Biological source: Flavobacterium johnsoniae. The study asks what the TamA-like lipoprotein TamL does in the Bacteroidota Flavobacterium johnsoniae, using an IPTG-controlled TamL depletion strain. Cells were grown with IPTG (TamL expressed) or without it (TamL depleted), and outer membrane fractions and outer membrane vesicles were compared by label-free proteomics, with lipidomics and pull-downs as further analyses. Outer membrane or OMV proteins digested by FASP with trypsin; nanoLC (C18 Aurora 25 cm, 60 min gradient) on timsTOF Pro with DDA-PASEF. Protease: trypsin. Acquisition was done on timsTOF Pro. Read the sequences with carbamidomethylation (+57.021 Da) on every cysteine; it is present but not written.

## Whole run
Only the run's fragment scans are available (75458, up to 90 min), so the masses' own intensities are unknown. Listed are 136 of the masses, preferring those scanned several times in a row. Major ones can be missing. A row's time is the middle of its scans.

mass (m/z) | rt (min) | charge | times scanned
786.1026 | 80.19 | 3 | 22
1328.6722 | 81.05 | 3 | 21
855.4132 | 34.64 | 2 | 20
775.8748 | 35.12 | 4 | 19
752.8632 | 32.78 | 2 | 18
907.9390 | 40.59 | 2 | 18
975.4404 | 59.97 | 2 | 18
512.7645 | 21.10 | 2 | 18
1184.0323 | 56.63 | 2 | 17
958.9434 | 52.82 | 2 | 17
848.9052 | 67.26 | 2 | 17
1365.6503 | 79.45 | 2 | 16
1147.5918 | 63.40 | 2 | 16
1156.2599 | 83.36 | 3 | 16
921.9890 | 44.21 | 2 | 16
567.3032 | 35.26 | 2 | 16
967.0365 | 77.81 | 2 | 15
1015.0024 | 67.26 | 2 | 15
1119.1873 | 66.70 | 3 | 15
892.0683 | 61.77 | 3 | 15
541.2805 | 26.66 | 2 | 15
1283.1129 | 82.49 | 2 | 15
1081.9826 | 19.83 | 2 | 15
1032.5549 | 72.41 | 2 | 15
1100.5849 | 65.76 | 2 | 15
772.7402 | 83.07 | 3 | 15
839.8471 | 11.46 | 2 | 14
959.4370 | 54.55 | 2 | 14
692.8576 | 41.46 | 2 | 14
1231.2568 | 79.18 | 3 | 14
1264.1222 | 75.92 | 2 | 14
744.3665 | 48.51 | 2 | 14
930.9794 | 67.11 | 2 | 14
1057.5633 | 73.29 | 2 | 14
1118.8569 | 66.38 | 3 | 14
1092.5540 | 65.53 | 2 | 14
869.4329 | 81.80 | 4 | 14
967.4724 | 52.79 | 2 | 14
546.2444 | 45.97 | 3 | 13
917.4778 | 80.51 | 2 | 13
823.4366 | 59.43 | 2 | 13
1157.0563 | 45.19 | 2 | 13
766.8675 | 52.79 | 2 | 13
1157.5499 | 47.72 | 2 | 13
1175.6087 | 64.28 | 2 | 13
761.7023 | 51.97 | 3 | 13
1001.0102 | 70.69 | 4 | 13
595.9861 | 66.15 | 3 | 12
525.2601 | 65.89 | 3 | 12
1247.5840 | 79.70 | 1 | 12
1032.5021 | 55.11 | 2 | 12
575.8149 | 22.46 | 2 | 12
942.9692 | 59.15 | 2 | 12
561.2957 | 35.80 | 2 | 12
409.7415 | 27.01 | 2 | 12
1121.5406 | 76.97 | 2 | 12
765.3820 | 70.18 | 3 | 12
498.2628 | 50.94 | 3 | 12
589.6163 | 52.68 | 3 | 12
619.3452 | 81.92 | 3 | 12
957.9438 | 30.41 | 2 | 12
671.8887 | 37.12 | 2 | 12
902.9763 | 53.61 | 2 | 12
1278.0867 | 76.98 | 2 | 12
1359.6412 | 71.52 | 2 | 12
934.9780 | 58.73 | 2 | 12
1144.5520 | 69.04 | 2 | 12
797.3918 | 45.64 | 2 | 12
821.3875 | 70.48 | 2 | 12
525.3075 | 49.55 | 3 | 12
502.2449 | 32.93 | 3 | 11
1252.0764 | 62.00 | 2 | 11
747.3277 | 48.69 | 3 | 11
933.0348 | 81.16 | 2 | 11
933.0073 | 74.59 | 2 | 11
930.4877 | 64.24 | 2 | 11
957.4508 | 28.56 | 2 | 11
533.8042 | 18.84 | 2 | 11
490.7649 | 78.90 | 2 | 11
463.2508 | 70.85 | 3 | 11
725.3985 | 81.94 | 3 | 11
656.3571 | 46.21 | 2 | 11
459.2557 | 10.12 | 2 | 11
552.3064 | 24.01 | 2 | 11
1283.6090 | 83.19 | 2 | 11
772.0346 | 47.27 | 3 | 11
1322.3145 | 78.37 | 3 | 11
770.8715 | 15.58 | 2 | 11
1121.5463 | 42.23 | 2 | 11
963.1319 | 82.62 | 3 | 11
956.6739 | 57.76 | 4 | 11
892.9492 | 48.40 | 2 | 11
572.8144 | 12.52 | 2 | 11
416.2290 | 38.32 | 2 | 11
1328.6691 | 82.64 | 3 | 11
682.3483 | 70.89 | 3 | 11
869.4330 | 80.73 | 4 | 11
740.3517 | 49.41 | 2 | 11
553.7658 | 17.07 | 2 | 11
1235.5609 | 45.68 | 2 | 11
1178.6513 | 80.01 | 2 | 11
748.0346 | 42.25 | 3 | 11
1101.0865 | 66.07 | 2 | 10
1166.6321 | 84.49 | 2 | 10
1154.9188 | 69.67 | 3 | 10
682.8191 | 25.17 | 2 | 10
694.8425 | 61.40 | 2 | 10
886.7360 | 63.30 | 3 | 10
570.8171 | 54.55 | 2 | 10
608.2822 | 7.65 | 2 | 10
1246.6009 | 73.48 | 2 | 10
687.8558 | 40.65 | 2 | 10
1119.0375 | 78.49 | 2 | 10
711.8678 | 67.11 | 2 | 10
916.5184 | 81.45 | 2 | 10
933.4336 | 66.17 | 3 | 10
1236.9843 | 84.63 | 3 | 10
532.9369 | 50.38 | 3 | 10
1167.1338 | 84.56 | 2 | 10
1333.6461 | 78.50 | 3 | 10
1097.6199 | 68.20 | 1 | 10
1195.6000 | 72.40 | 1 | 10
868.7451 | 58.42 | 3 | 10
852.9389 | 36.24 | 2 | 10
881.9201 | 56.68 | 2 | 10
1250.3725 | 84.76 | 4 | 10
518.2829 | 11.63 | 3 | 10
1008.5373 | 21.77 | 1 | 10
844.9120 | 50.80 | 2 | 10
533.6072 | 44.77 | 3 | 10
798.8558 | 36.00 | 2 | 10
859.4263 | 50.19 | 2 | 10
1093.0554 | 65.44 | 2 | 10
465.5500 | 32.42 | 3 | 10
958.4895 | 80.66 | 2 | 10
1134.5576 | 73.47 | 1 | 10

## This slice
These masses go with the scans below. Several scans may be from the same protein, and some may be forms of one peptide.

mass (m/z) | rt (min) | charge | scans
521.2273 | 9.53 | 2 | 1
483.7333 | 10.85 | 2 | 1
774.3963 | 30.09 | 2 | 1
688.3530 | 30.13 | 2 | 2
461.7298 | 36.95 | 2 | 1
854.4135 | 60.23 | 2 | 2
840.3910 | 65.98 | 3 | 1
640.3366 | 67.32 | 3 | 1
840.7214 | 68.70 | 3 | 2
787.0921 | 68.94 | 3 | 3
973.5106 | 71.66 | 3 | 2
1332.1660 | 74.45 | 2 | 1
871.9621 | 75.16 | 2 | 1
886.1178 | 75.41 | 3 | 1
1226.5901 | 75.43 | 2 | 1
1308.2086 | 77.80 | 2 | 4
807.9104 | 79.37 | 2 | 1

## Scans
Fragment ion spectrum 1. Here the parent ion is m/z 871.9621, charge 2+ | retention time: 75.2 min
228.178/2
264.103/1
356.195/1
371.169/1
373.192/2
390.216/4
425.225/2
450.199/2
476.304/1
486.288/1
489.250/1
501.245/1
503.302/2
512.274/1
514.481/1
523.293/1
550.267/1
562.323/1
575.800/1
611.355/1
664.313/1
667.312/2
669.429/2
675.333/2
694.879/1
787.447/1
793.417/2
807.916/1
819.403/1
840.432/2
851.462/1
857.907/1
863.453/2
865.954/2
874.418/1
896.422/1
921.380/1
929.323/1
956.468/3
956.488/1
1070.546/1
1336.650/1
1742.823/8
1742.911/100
Shortlist:
- KNFLGNIYAEADIFK (confidence 90%)
Peak assignments: b3-NH3 = 373.192 | b3 = 390.216 | b4 = 503.302 | b10^2+ = 575.800 | b7 = 787.447 | y7 = 793.417 | y14^2+ = 807.916 | precursor-NH3^2+ = 863.453 | y8 = 956.468 | b12 = 1336.650 | precursor = 1742.911

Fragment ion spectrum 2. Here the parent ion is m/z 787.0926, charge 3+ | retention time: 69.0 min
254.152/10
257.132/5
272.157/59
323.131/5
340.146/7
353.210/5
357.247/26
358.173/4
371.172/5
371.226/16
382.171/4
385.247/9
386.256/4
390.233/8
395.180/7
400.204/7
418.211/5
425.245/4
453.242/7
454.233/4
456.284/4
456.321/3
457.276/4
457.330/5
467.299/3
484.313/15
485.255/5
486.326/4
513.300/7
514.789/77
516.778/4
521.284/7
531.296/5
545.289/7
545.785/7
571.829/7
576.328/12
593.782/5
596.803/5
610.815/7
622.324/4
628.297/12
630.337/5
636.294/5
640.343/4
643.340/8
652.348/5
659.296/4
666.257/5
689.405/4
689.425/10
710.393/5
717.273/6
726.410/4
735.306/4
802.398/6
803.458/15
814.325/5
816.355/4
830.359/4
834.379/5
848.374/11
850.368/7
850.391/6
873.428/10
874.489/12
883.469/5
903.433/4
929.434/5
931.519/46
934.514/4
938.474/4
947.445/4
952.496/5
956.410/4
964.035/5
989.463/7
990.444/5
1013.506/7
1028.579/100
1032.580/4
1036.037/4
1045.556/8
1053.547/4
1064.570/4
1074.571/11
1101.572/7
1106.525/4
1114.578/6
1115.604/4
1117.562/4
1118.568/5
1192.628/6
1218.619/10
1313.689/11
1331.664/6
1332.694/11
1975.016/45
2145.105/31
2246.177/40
Shortlist:
- ITGIVSDDKGMTIPGANISVVGSK (confidence 99%)
Peak assignments: b3-H2O = 254.152 | b3 = 272.157 | a4 = 357.247 | internal TGIV = 371.226 | b4 = 385.247 | y4 = 390.233 | internal KGMT = 418.211 | internal PGANI = 453.242 | b5 = 484.313 | b10-NH3^2+ = 485.255 | y11^2+ = 514.789 | y6 = 576.328 | y7 = 689.425 | y8 = 803.458 | y9 = 874.489 | b18-H2O^2+ = 883.469 | y10 = 931.519 | y19^2+ = 938.474 | y11 = 1028.579 | y21-NH3^2+ = 1036.037 | y22-NH3^2+ = 1064.570 | y23-H2O^2+ = 1114.578 | b11 = 1117.562 | b11 iso1 = 1118.568 | b12 = 1218.619 | b13-H2O = 1313.689 | b13 = 1331.664 | y20 = 1975.016 | y22 = 2145.105 | y23 = 2246.177

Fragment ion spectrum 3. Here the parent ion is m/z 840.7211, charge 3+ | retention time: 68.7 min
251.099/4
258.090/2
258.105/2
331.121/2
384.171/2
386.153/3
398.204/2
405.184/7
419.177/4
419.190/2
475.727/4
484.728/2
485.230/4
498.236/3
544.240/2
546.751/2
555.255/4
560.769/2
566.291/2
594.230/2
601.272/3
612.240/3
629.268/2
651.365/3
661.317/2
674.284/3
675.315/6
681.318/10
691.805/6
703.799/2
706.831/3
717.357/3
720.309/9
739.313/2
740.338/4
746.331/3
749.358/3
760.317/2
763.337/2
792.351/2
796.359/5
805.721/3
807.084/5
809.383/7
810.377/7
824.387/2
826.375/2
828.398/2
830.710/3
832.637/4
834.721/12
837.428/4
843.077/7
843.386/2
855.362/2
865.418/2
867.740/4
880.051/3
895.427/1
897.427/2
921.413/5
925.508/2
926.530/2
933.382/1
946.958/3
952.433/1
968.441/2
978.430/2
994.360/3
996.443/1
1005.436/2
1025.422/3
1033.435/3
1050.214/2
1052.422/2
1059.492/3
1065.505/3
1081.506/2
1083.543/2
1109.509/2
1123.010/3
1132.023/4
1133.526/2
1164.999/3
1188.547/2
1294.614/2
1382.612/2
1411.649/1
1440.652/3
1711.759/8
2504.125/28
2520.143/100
Shortlist:
- QEFSHPELLGN(+0.98)GTNWQDEVYR (confidence 95%)
Peak assignments: b2 = 258.105 | b3 = 405.184 | b7-H2O^2+ = 419.177 | b8-H2O^2+ = 475.727 | b8^2+ = 484.728 | y7^2+ = 498.236 | y8-NH3^2+ = 546.751 | y8^2+ = 555.255 | b10-H2O^2+ = 560.769 | y4 = 566.291 | a5 = 601.272 | b5-NH3 = 612.240 | b5 = 629.268 | y5 = 681.318 | y11^2+ = 691.805 | y12^2+ = 720.309 | b14^2+ = 763.337 | y6-NH3 = 792.351 | y6 = 809.383 | y14-H2O^2+ = 824.387 | precursor-H2O^3+ = 834.721 | b7 = 855.362 | b8 = 968.441 | y7-NH3 = 978.430 | b18-H2O^2+ = 1033.435 | y8 = 1109.509 | y19-H2O^2+ = 1123.010 | y19^2+ = 1132.023 | b20-NH3^2+ = 1164.999 | y11 = 1382.612 | b13 = 1411.649 | b15 = 1711.759 | precursor = 2520.143

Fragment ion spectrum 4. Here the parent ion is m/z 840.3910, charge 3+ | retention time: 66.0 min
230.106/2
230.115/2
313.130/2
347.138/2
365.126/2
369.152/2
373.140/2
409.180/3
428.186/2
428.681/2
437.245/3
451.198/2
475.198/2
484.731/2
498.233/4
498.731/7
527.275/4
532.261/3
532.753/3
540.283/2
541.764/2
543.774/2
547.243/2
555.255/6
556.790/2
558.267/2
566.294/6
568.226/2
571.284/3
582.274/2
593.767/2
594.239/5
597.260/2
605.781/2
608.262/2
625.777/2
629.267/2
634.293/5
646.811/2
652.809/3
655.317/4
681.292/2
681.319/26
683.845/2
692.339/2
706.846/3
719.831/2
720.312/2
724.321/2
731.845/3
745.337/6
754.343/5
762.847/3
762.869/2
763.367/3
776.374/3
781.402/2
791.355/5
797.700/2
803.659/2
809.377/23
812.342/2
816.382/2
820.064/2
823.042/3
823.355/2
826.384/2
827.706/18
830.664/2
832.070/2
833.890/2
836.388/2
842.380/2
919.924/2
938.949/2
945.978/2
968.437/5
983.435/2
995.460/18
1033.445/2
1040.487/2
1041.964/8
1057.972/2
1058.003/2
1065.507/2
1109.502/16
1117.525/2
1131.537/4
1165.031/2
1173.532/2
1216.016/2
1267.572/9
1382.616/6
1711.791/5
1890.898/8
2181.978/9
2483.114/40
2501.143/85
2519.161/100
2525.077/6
Compared with scan 3, the neutral mass is about 0.99 Da lighter. Recurring here: scan 3's b8, b8^2+, y4, y5, y6, y7^2+, y8 and y8^2+. Moved by the same mass, divided by the ion's charge: that scan's b14^2+ to 762.847, y12^2+ to 719.831, y19^2+ to 1131.537.
Shortlist:
- QEFSHPELLGNGTNWQDEVYR (confidence 99%)
Peak assignments: a2 = 230.115 | b7^2+ = 428.186 | y3 = 437.245 | internal SHPE = 451.198 | b8^2+ = 484.731 | y7^2+ = 498.233 | b9-H2O^2+ = 532.261 | b9-NH3^2+ = 532.753 | y8^2+ = 555.255 | y4 = 566.294 | y9-NH3^2+ = 597.260 | y9^2+ = 605.781 | y10-NH3^2+ = 625.777 | b5 = 629.267 | y10^2+ = 634.293 | b12-NH3^2+ = 646.811 | b12^2+ = 655.317 | y5 = 681.319 | y12^2+ = 719.831 | b14-NH3^2+ = 754.343 | b14^2+ = 762.847 | y13^2+ = 776.374 | y6-H2O = 791.355 | y6 = 809.377 | b16^2+ = 919.924 | b8 = 968.437 | y7 = 995.460 | b18-NH3^2+ = 1033.445 | b18^2+ = 1041.964 | y18^2+ = 1058.003 | y8 = 1109.502 | y19^2+ = 1131.537 | y10 = 1267.572 | y16 = 1890.898 | b19 = 2181.978 | precursor = 2519.161

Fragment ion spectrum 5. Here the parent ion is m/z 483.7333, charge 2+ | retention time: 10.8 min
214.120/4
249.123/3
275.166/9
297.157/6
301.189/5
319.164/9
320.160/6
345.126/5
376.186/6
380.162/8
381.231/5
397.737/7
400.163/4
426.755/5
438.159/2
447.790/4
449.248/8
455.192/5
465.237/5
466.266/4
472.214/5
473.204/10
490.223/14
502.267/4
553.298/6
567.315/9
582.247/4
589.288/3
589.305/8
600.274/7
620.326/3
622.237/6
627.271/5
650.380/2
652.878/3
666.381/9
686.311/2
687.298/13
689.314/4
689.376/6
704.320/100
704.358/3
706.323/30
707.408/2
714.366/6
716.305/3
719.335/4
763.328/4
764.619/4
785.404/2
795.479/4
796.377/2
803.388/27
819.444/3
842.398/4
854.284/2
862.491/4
Shortlist:
- YVDVNGDGK (confidence 99%)
Peak assignments: internal VN = 214.120 | y3 = 319.164 | y4 = 376.186 | y5-H2O = 472.214 | y5-NH3 = 473.204 | y5 = 490.223 | y6 = 589.288 | y7-H2O = 686.311 | y7-NH3 = 687.298 | y7 = 704.320 | b7 = 763.328 | y8 = 803.388

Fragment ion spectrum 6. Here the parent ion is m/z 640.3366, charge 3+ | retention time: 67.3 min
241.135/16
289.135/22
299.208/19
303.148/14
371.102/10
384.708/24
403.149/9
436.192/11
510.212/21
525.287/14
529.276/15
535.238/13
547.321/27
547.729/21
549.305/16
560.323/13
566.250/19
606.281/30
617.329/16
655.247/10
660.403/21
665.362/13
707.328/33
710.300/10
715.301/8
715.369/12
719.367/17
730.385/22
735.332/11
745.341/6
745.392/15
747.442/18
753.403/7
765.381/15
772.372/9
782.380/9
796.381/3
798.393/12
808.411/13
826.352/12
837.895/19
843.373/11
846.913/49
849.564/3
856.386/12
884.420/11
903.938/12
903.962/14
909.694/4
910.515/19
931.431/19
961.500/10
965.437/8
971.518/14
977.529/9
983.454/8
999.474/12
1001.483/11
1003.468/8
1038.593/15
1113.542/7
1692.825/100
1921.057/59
Shortlist:
- IIYDFNDKYSITASIR (confidence 90%)
Peak assignments: y5 = 547.321 | y6 = 660.403 | y7 = 747.442 | y13^2+ = 765.381 | y14-H2O^2+ = 837.895 | y14^2+ = 846.913 | y9 = 1038.593 | y14 = 1692.825

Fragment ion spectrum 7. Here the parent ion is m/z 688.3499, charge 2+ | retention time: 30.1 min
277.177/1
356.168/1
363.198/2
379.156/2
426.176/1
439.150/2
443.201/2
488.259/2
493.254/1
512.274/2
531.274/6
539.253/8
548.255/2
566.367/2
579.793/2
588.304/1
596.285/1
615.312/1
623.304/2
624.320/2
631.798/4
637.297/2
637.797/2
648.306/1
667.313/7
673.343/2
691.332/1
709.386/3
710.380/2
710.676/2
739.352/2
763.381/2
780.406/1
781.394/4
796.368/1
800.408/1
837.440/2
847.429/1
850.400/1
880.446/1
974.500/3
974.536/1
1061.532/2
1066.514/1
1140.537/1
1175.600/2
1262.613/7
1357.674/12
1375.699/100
Shortlist:
- ISNSHQLSFSGAK (confidence 99%)
Peak assignments: y10^2+ = 531.274 | b5 = 539.253 | y11^2+ = 588.304 | y12-NH3^2+ = 623.304 | y12^2+ = 631.798 | b6 = 667.313 | y7 = 709.386 | b7-NH3 = 763.381 | b7 = 780.406 | y8 = 837.440 | b8-NH3 = 850.400 | y9 = 974.500 | y10 = 1061.532 | b11-H2O = 1140.537 | y11 = 1175.600 | y12 = 1262.613 | precursor = 1375.699

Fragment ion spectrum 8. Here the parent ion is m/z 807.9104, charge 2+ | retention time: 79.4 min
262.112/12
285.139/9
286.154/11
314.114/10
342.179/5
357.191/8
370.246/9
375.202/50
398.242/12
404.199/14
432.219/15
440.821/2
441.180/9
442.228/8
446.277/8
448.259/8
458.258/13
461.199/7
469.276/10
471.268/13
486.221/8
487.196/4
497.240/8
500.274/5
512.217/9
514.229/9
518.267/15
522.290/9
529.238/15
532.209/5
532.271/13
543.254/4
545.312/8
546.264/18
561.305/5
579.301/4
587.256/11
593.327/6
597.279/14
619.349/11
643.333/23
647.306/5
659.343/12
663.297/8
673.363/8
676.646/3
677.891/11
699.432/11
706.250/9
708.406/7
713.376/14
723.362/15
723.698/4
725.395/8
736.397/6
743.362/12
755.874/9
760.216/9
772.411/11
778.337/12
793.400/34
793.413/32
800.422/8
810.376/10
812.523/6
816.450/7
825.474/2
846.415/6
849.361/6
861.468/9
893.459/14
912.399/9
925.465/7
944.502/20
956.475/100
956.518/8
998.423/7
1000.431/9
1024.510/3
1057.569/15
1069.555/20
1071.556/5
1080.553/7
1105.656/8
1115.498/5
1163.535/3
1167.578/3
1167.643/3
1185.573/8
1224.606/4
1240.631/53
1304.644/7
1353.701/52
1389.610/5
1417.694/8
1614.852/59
Relative to scan 1, this peptide measures about 128.10 Da lighter. The peaks in common include scan 1's y7 and y8. Moved by the same mass: that scan's b4 to 375.202 (b3 here), b7 to 659.343 (b6 here).
Shortlist:
- NFLGNIYAEADIFK (confidence 99%)
Peak assignments: b3-H2O = 357.191 | b3 = 375.202 | b4 = 432.219 | a5 = 518.267 | y4 = 522.290 | b5-NH3 = 529.238 | b5 = 546.264 | y5 = 593.327 | b6 = 659.343 | y7 = 793.413 | b8 = 893.459 | y8 = 956.475 | y9 = 1069.555 | y11 = 1240.631 | y12 = 1353.701

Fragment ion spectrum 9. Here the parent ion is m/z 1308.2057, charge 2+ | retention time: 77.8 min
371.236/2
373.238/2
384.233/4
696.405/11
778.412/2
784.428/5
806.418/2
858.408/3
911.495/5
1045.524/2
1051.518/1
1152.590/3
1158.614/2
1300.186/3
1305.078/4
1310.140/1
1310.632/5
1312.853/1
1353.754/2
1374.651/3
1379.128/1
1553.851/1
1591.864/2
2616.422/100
Shortlist:
- ITVNQSYSGLISNTLLQSPDIPVR (confidence 60%)
Peak assignments: y3 = 371.236 | y6 = 696.405 | a7 = 778.412 | b7 = 806.418 | y8 = 911.495 | b10-H2O = 1045.524 | b11-H2O = 1158.614 | b15 = 1591.864

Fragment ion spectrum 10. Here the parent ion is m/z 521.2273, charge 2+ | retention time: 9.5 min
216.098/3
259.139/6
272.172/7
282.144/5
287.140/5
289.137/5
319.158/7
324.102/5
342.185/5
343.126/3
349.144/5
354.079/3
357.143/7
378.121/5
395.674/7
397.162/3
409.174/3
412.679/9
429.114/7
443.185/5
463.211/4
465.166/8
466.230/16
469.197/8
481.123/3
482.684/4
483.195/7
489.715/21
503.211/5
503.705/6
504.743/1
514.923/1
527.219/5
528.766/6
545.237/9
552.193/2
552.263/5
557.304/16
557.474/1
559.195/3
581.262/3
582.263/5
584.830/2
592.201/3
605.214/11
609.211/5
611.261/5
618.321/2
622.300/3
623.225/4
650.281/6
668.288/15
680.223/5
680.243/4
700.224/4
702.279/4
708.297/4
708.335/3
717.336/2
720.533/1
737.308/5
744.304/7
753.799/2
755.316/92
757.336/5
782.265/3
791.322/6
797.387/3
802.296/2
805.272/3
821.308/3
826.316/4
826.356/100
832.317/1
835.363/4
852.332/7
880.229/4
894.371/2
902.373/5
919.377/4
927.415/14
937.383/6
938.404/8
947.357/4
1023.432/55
Shortlist:
- NTASSDFDGK (confidence 99%)
Peak assignments: b2 = 216.098 | a3 = 259.139 | b3 = 287.140 | y3 = 319.158 | b4-NH3 = 357.143 | b5-H2O = 443.185 | internal SDFD = 465.166 | y4 = 466.230 | b6-NH3 = 559.195 | y5 = 581.262 | y6-H2O = 650.281 | y6 = 668.288 | y7-H2O = 737.308 | y7 = 755.316 | b8-NH3 = 821.308 | y8 = 826.356 | y9 = 927.415

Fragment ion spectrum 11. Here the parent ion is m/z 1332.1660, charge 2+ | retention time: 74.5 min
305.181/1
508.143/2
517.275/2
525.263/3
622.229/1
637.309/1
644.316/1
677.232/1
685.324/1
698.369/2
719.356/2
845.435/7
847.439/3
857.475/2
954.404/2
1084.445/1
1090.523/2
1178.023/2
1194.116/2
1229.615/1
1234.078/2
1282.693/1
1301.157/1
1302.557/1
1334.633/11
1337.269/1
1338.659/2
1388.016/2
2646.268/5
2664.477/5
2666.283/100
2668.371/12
Shortlist:
- GTTSITGTNEPLYVIDGVPISGDATGK (confidence 60%)
Peak assignments: y3 = 305.181 | b8 = 719.356 | y9 = 845.435 | y24-NH3^2+ = 1194.116 | y13 = 1229.615

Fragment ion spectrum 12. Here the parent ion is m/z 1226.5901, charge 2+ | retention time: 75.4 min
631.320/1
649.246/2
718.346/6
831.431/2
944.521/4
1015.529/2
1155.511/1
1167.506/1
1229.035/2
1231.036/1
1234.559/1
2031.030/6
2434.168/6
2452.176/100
Shortlist:
- SGYDPEIGSFNQNVLLSGIDNGR (confidence 90%)
Peak assignments: y6 = 631.320 | b6 = 649.246 | y7 = 718.346 | y8 = 831.431 | y9 = 944.521 | y19^2+ = 1015.529 | b11 = 1167.506 | precursor = 2452.176

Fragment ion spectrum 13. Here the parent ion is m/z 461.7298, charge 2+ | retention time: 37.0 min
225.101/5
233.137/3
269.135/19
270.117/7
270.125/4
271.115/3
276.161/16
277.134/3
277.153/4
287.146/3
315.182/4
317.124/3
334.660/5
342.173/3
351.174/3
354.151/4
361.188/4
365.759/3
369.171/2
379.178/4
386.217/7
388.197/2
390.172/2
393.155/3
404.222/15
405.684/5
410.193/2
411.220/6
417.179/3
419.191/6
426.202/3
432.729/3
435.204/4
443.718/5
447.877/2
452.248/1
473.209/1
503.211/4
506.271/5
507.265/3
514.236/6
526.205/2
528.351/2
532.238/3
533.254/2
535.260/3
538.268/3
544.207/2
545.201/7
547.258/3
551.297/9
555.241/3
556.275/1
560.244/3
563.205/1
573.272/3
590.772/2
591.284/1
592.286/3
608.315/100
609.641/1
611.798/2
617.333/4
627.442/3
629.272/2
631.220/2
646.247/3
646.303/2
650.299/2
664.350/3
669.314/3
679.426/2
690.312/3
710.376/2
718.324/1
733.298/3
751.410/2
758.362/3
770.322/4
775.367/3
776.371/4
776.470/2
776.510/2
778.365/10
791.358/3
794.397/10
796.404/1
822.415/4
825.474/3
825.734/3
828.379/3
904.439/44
Shortlist:
- QWGFQTR (confidence 98%)
Peak assignments: y2 = 276.161 | a2 = 287.146 | b3-H2O = 354.151 | y3-H2O = 386.217 | y3 = 404.222 | y4 = 551.297 | y5-NH3 = 591.284 | y5 = 608.315 | b5-H2O = 629.272 | y6-H2O = 776.371 | y6 = 794.397

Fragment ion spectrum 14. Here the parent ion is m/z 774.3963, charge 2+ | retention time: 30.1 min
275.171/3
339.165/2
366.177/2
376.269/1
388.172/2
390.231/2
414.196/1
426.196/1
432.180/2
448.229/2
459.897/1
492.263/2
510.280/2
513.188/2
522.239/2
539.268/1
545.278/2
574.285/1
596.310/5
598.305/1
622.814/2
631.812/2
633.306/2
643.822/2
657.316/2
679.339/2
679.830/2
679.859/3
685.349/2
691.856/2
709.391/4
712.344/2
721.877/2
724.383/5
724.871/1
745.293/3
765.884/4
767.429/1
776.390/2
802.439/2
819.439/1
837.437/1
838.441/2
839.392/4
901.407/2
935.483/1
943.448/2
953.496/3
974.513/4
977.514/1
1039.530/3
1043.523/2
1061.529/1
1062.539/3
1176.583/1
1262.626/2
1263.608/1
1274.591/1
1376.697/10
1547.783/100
Relative to scan 7, this peptide measures about 172.09 Da heavier. Recurring here: scan 7's y7, y8, y9, y10, y12 and y12^2+. Shifted by that mass: that scan's b6 to 839.392 (b8 here).
Shortlist:
- TAISNSHQLSFSGAK (confidence 99%)
Peak assignments: y3 = 275.171 | b6 = 574.285 | y6 = 596.310 | y12-H2O^2+ = 622.814 | y12^2+ = 631.812 | b13-NH3^2+ = 657.316 | y13-H2O^2+ = 679.339 | y13-NH3^2+ = 679.830 | y7 = 709.391 | precursor-NH3^2+ = 765.884 | y8-H2O = 819.439 | y8 = 837.437 | b8 = 839.392 | y9 = 974.513 | b10 = 1039.530 | y10-H2O = 1043.523 | y10 = 1061.529 | y12 = 1262.626 | precursor = 1547.783

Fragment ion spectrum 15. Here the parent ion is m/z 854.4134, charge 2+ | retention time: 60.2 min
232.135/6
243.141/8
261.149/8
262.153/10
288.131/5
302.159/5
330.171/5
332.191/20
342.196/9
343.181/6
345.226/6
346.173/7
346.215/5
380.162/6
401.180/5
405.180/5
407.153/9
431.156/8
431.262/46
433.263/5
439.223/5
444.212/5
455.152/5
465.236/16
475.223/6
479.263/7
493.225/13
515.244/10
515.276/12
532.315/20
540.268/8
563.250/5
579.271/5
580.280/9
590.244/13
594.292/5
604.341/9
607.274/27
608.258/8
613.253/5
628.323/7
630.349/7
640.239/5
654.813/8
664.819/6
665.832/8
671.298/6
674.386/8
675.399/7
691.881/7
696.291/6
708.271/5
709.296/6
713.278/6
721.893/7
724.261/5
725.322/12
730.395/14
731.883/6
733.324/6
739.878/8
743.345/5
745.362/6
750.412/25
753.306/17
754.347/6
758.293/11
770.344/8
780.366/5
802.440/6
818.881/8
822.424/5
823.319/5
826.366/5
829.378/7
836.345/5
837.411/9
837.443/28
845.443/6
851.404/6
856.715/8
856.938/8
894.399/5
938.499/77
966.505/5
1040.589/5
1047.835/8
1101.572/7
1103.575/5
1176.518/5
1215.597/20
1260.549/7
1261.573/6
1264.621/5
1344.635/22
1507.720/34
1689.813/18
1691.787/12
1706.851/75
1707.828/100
Shortlist:
- ISYENYTSFATVANK (confidence 99%)
Peak assignments: y3 = 332.191 | b3-H2O = 346.173 | internal YEN = 407.153 | y4 = 431.262 | a4 = 465.236 | b4-H2O = 475.223 | b4 = 493.225 | y5-NH3 = 515.276 | y5 = 532.315 | b5-NH3 = 590.244 | b5 = 607.274 | y13-H2O^2+ = 745.362 | y7 = 750.412 | b6-NH3 = 753.306 | y13^2+ = 754.347 | b6 = 770.344 | y8 = 837.443 | y9 = 938.499 | y10 = 1101.572 | b10 = 1176.518 | y11 = 1215.597 | b11-NH3 = 1260.549 | y12 = 1344.635 | y13 = 1507.720 | precursor = 1707.828
Likely interfering peptide: LDITNANYQTEVLGR [z=2] - y3 = 345.226 | y6 = 674.386 | y7 = 802.440 | y11 = 1264.621

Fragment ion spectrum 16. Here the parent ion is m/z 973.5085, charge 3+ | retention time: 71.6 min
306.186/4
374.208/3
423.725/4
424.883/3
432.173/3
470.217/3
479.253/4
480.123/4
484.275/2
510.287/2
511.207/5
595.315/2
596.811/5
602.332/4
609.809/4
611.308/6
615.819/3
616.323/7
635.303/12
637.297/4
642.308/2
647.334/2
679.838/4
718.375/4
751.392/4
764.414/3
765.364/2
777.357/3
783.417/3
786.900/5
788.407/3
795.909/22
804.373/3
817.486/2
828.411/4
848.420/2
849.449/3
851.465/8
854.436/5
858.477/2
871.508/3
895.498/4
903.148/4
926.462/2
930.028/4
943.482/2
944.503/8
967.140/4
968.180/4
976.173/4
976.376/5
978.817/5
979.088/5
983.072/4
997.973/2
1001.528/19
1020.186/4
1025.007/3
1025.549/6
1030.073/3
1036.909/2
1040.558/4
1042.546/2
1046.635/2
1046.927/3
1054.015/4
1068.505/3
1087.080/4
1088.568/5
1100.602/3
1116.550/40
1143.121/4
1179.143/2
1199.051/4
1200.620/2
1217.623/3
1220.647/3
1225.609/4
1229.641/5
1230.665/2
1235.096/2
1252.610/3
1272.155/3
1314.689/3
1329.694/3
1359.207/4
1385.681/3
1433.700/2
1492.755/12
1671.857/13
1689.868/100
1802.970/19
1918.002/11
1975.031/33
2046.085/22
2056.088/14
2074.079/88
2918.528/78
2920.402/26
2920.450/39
Shortlist:
- VRGTTSITGTNEPLYVIDGVPISGDATGK (confidence 90%)
Peak assignments: internal PLY = 374.208 | b10-NH3^2+ = 479.253 | b6 = 602.332 | y7 = 635.303 | b15-H2O^2+ = 786.900 | b15^2+ = 795.909 | y9-NH3 = 828.411 | y17^2+ = 851.465 | y10 = 944.503 | y11 = 1001.528 | b11 = 1088.568 | y12 = 1116.550 | b12 = 1217.623 | y13 = 1229.641 | b25^2+ = 1272.155 | b13 = 1314.689 | b16-H2O = 1671.857 | b16 = 1689.868 | b17 = 1802.970 | b18 = 1918.002 | b19 = 1975.031 | a20 = 2046.085 | b20-H2O = 2056.088 | b20 = 2074.079 | precursor = 2918.528

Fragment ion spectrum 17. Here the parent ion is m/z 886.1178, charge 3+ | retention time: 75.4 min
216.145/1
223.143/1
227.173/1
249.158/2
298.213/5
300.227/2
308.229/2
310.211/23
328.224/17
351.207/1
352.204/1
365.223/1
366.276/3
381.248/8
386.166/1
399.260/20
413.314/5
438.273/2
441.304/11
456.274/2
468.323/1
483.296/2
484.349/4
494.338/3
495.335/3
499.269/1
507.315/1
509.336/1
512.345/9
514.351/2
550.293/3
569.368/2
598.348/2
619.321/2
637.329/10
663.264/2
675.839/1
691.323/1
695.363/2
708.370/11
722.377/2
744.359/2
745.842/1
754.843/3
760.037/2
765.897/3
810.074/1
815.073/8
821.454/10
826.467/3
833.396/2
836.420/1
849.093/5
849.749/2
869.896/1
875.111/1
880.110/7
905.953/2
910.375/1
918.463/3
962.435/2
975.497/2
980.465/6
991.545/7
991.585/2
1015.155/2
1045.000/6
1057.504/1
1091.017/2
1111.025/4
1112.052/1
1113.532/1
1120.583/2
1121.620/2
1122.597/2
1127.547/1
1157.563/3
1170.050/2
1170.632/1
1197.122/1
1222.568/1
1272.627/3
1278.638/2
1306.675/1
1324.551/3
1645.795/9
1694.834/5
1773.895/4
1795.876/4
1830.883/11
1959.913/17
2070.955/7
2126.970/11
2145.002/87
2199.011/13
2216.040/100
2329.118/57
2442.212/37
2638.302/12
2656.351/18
Shortlist:
- ITLLAGQEANDSHWEGLIASAQGFK (confidence 99%)
Peak assignments: internal LLA = 298.213 | a3 = 300.227 | b3-H2O = 310.211 | b3 = 328.224 | y3 = 351.207 | internal AGQE = 386.166 | internal TLLA = 399.260 | a4 = 413.314 | b4 = 441.304 | a5 = 484.349 | b5-H2O = 494.338 | b5 = 512.345 | y5 = 550.293 | b6 = 569.368 | y6-H2O = 619.321 | y6 = 637.329 | b13^2+ = 675.839 | y7 = 708.370 | y13^2+ = 722.377 | y14^2+ = 765.897 | y8 = 821.454 | b8 = 826.467 | b15^2+ = 833.396 | precursor-H2O^3+ = 880.110 | b17^2+ = 918.463 | y18^2+ = 980.465 | y10 = 991.545 | y11 = 1120.583 | y12 = 1306.675 | y15 = 1645.795 | y17 = 1830.883 | y18 = 1959.913 | y19-NH3 = 2070.955 | y20-H2O = 2126.970 | y20 = 2145.002 | y21-NH3 = 2199.011 | y21 = 2216.040 | y22 = 2329.118 | y23 = 2442.212 | precursor = 2656.351

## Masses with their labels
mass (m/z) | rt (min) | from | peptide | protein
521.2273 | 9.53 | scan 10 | NTASSDFDGK | TonB-linked outer membrane protein, SusC/RagA family (A0A1M5JH18)
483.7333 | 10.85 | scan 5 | YVDVNGDGK | TonB-linked outer membrane protein, SusC/RagA family (A0A1M5JH18)
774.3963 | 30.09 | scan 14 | TAISNSHQLSFSGAK | TonB-linked outer membrane protein, SusC/RagA family (A0A1M5JH18)
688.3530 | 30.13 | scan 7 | ISNSHQLSFSGAK | TonB-linked outer membrane protein, SusC/RagA family (A0A1M5JH18)
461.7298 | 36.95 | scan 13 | QWGFQTR | TonB-linked outer membrane protein, SusC/RagA family (A0A1M5JH18)
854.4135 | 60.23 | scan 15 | ISYENYTSFATVANK | TonB-linked outer membrane protein, SusC/RagA family (A0A1M5JH18)
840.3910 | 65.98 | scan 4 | QEFSHPELLGNGTNWQDEVYR | TonB-linked outer membrane protein, SusC/RagA family (A0A1M5JH18)
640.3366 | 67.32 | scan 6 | IIYDFNDKYSITASIR | TonB-linked outer membrane protein, SusC/RagA family (A0A1M5JH18)
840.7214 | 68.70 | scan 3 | QEFSHPELLGN(+0.98)GTNWQDEVYR | TonB-linked outer membrane protein, SusC/RagA family (A0A1M5JH18)
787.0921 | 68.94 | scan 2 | ITGIVSDDKGMTIPGANISVVGSK | TonB-linked outer membrane protein, SusC/RagA family (A0A1M5JH18)
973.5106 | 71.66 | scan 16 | VRGTTSITGTNEPLYVIDGVPISGDATGK | TonB-linked outer membrane protein, SusC/RagA family (A0A1M5JH18)
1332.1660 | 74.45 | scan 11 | GTTSITGTNEPLYVIDGVPISGDATGK (uncertain) | TonB-linked outer membrane protein, SusC/RagA family (A0A1M5JH18), if the peptide is right
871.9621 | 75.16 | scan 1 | KNFLGNIYAEADIFK | TonB-linked outer membrane protein, SusC/RagA family (A0A1M5JH18)
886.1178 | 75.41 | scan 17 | ITLLAGQEANDSHWEGLIASAQGFK | TonB-linked outer membrane protein, SusC/RagA family (A0A1M5JH18)
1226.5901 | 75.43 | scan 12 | SGYDPEIGSFNQNVLLSGIDNGR | TonB-linked outer membrane protein, SusC/RagA family (A0A1M5JH18)
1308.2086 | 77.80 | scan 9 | ITVNQSYSGLISNTLLQSPDIPVR (uncertain) | TonB-linked outer membrane protein, SusC/RagA family (A0A1M5JH18), if the peptide is right
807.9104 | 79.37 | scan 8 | NFLGNIYAEADIFK | TonB-linked outer membrane protein, SusC/RagA family (A0A1M5JH18)

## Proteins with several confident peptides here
- Scans 1, 2, 3, 4, 5, 6, 7, 8, 10, 12, 13, 14, 15, 16 and 17: 14 peptides of TonB-linked outer membrane protein, SusC/RagA family (SAMN05444388_102529, A0A1M5JH18). These scans cover residues 33-66, 172-200, 273-287, 306-348, 461-475, 538-562, 595-610, 871-879 and 1022-1044 of its 1059 residues. Scans 9 and 11 may belong here too.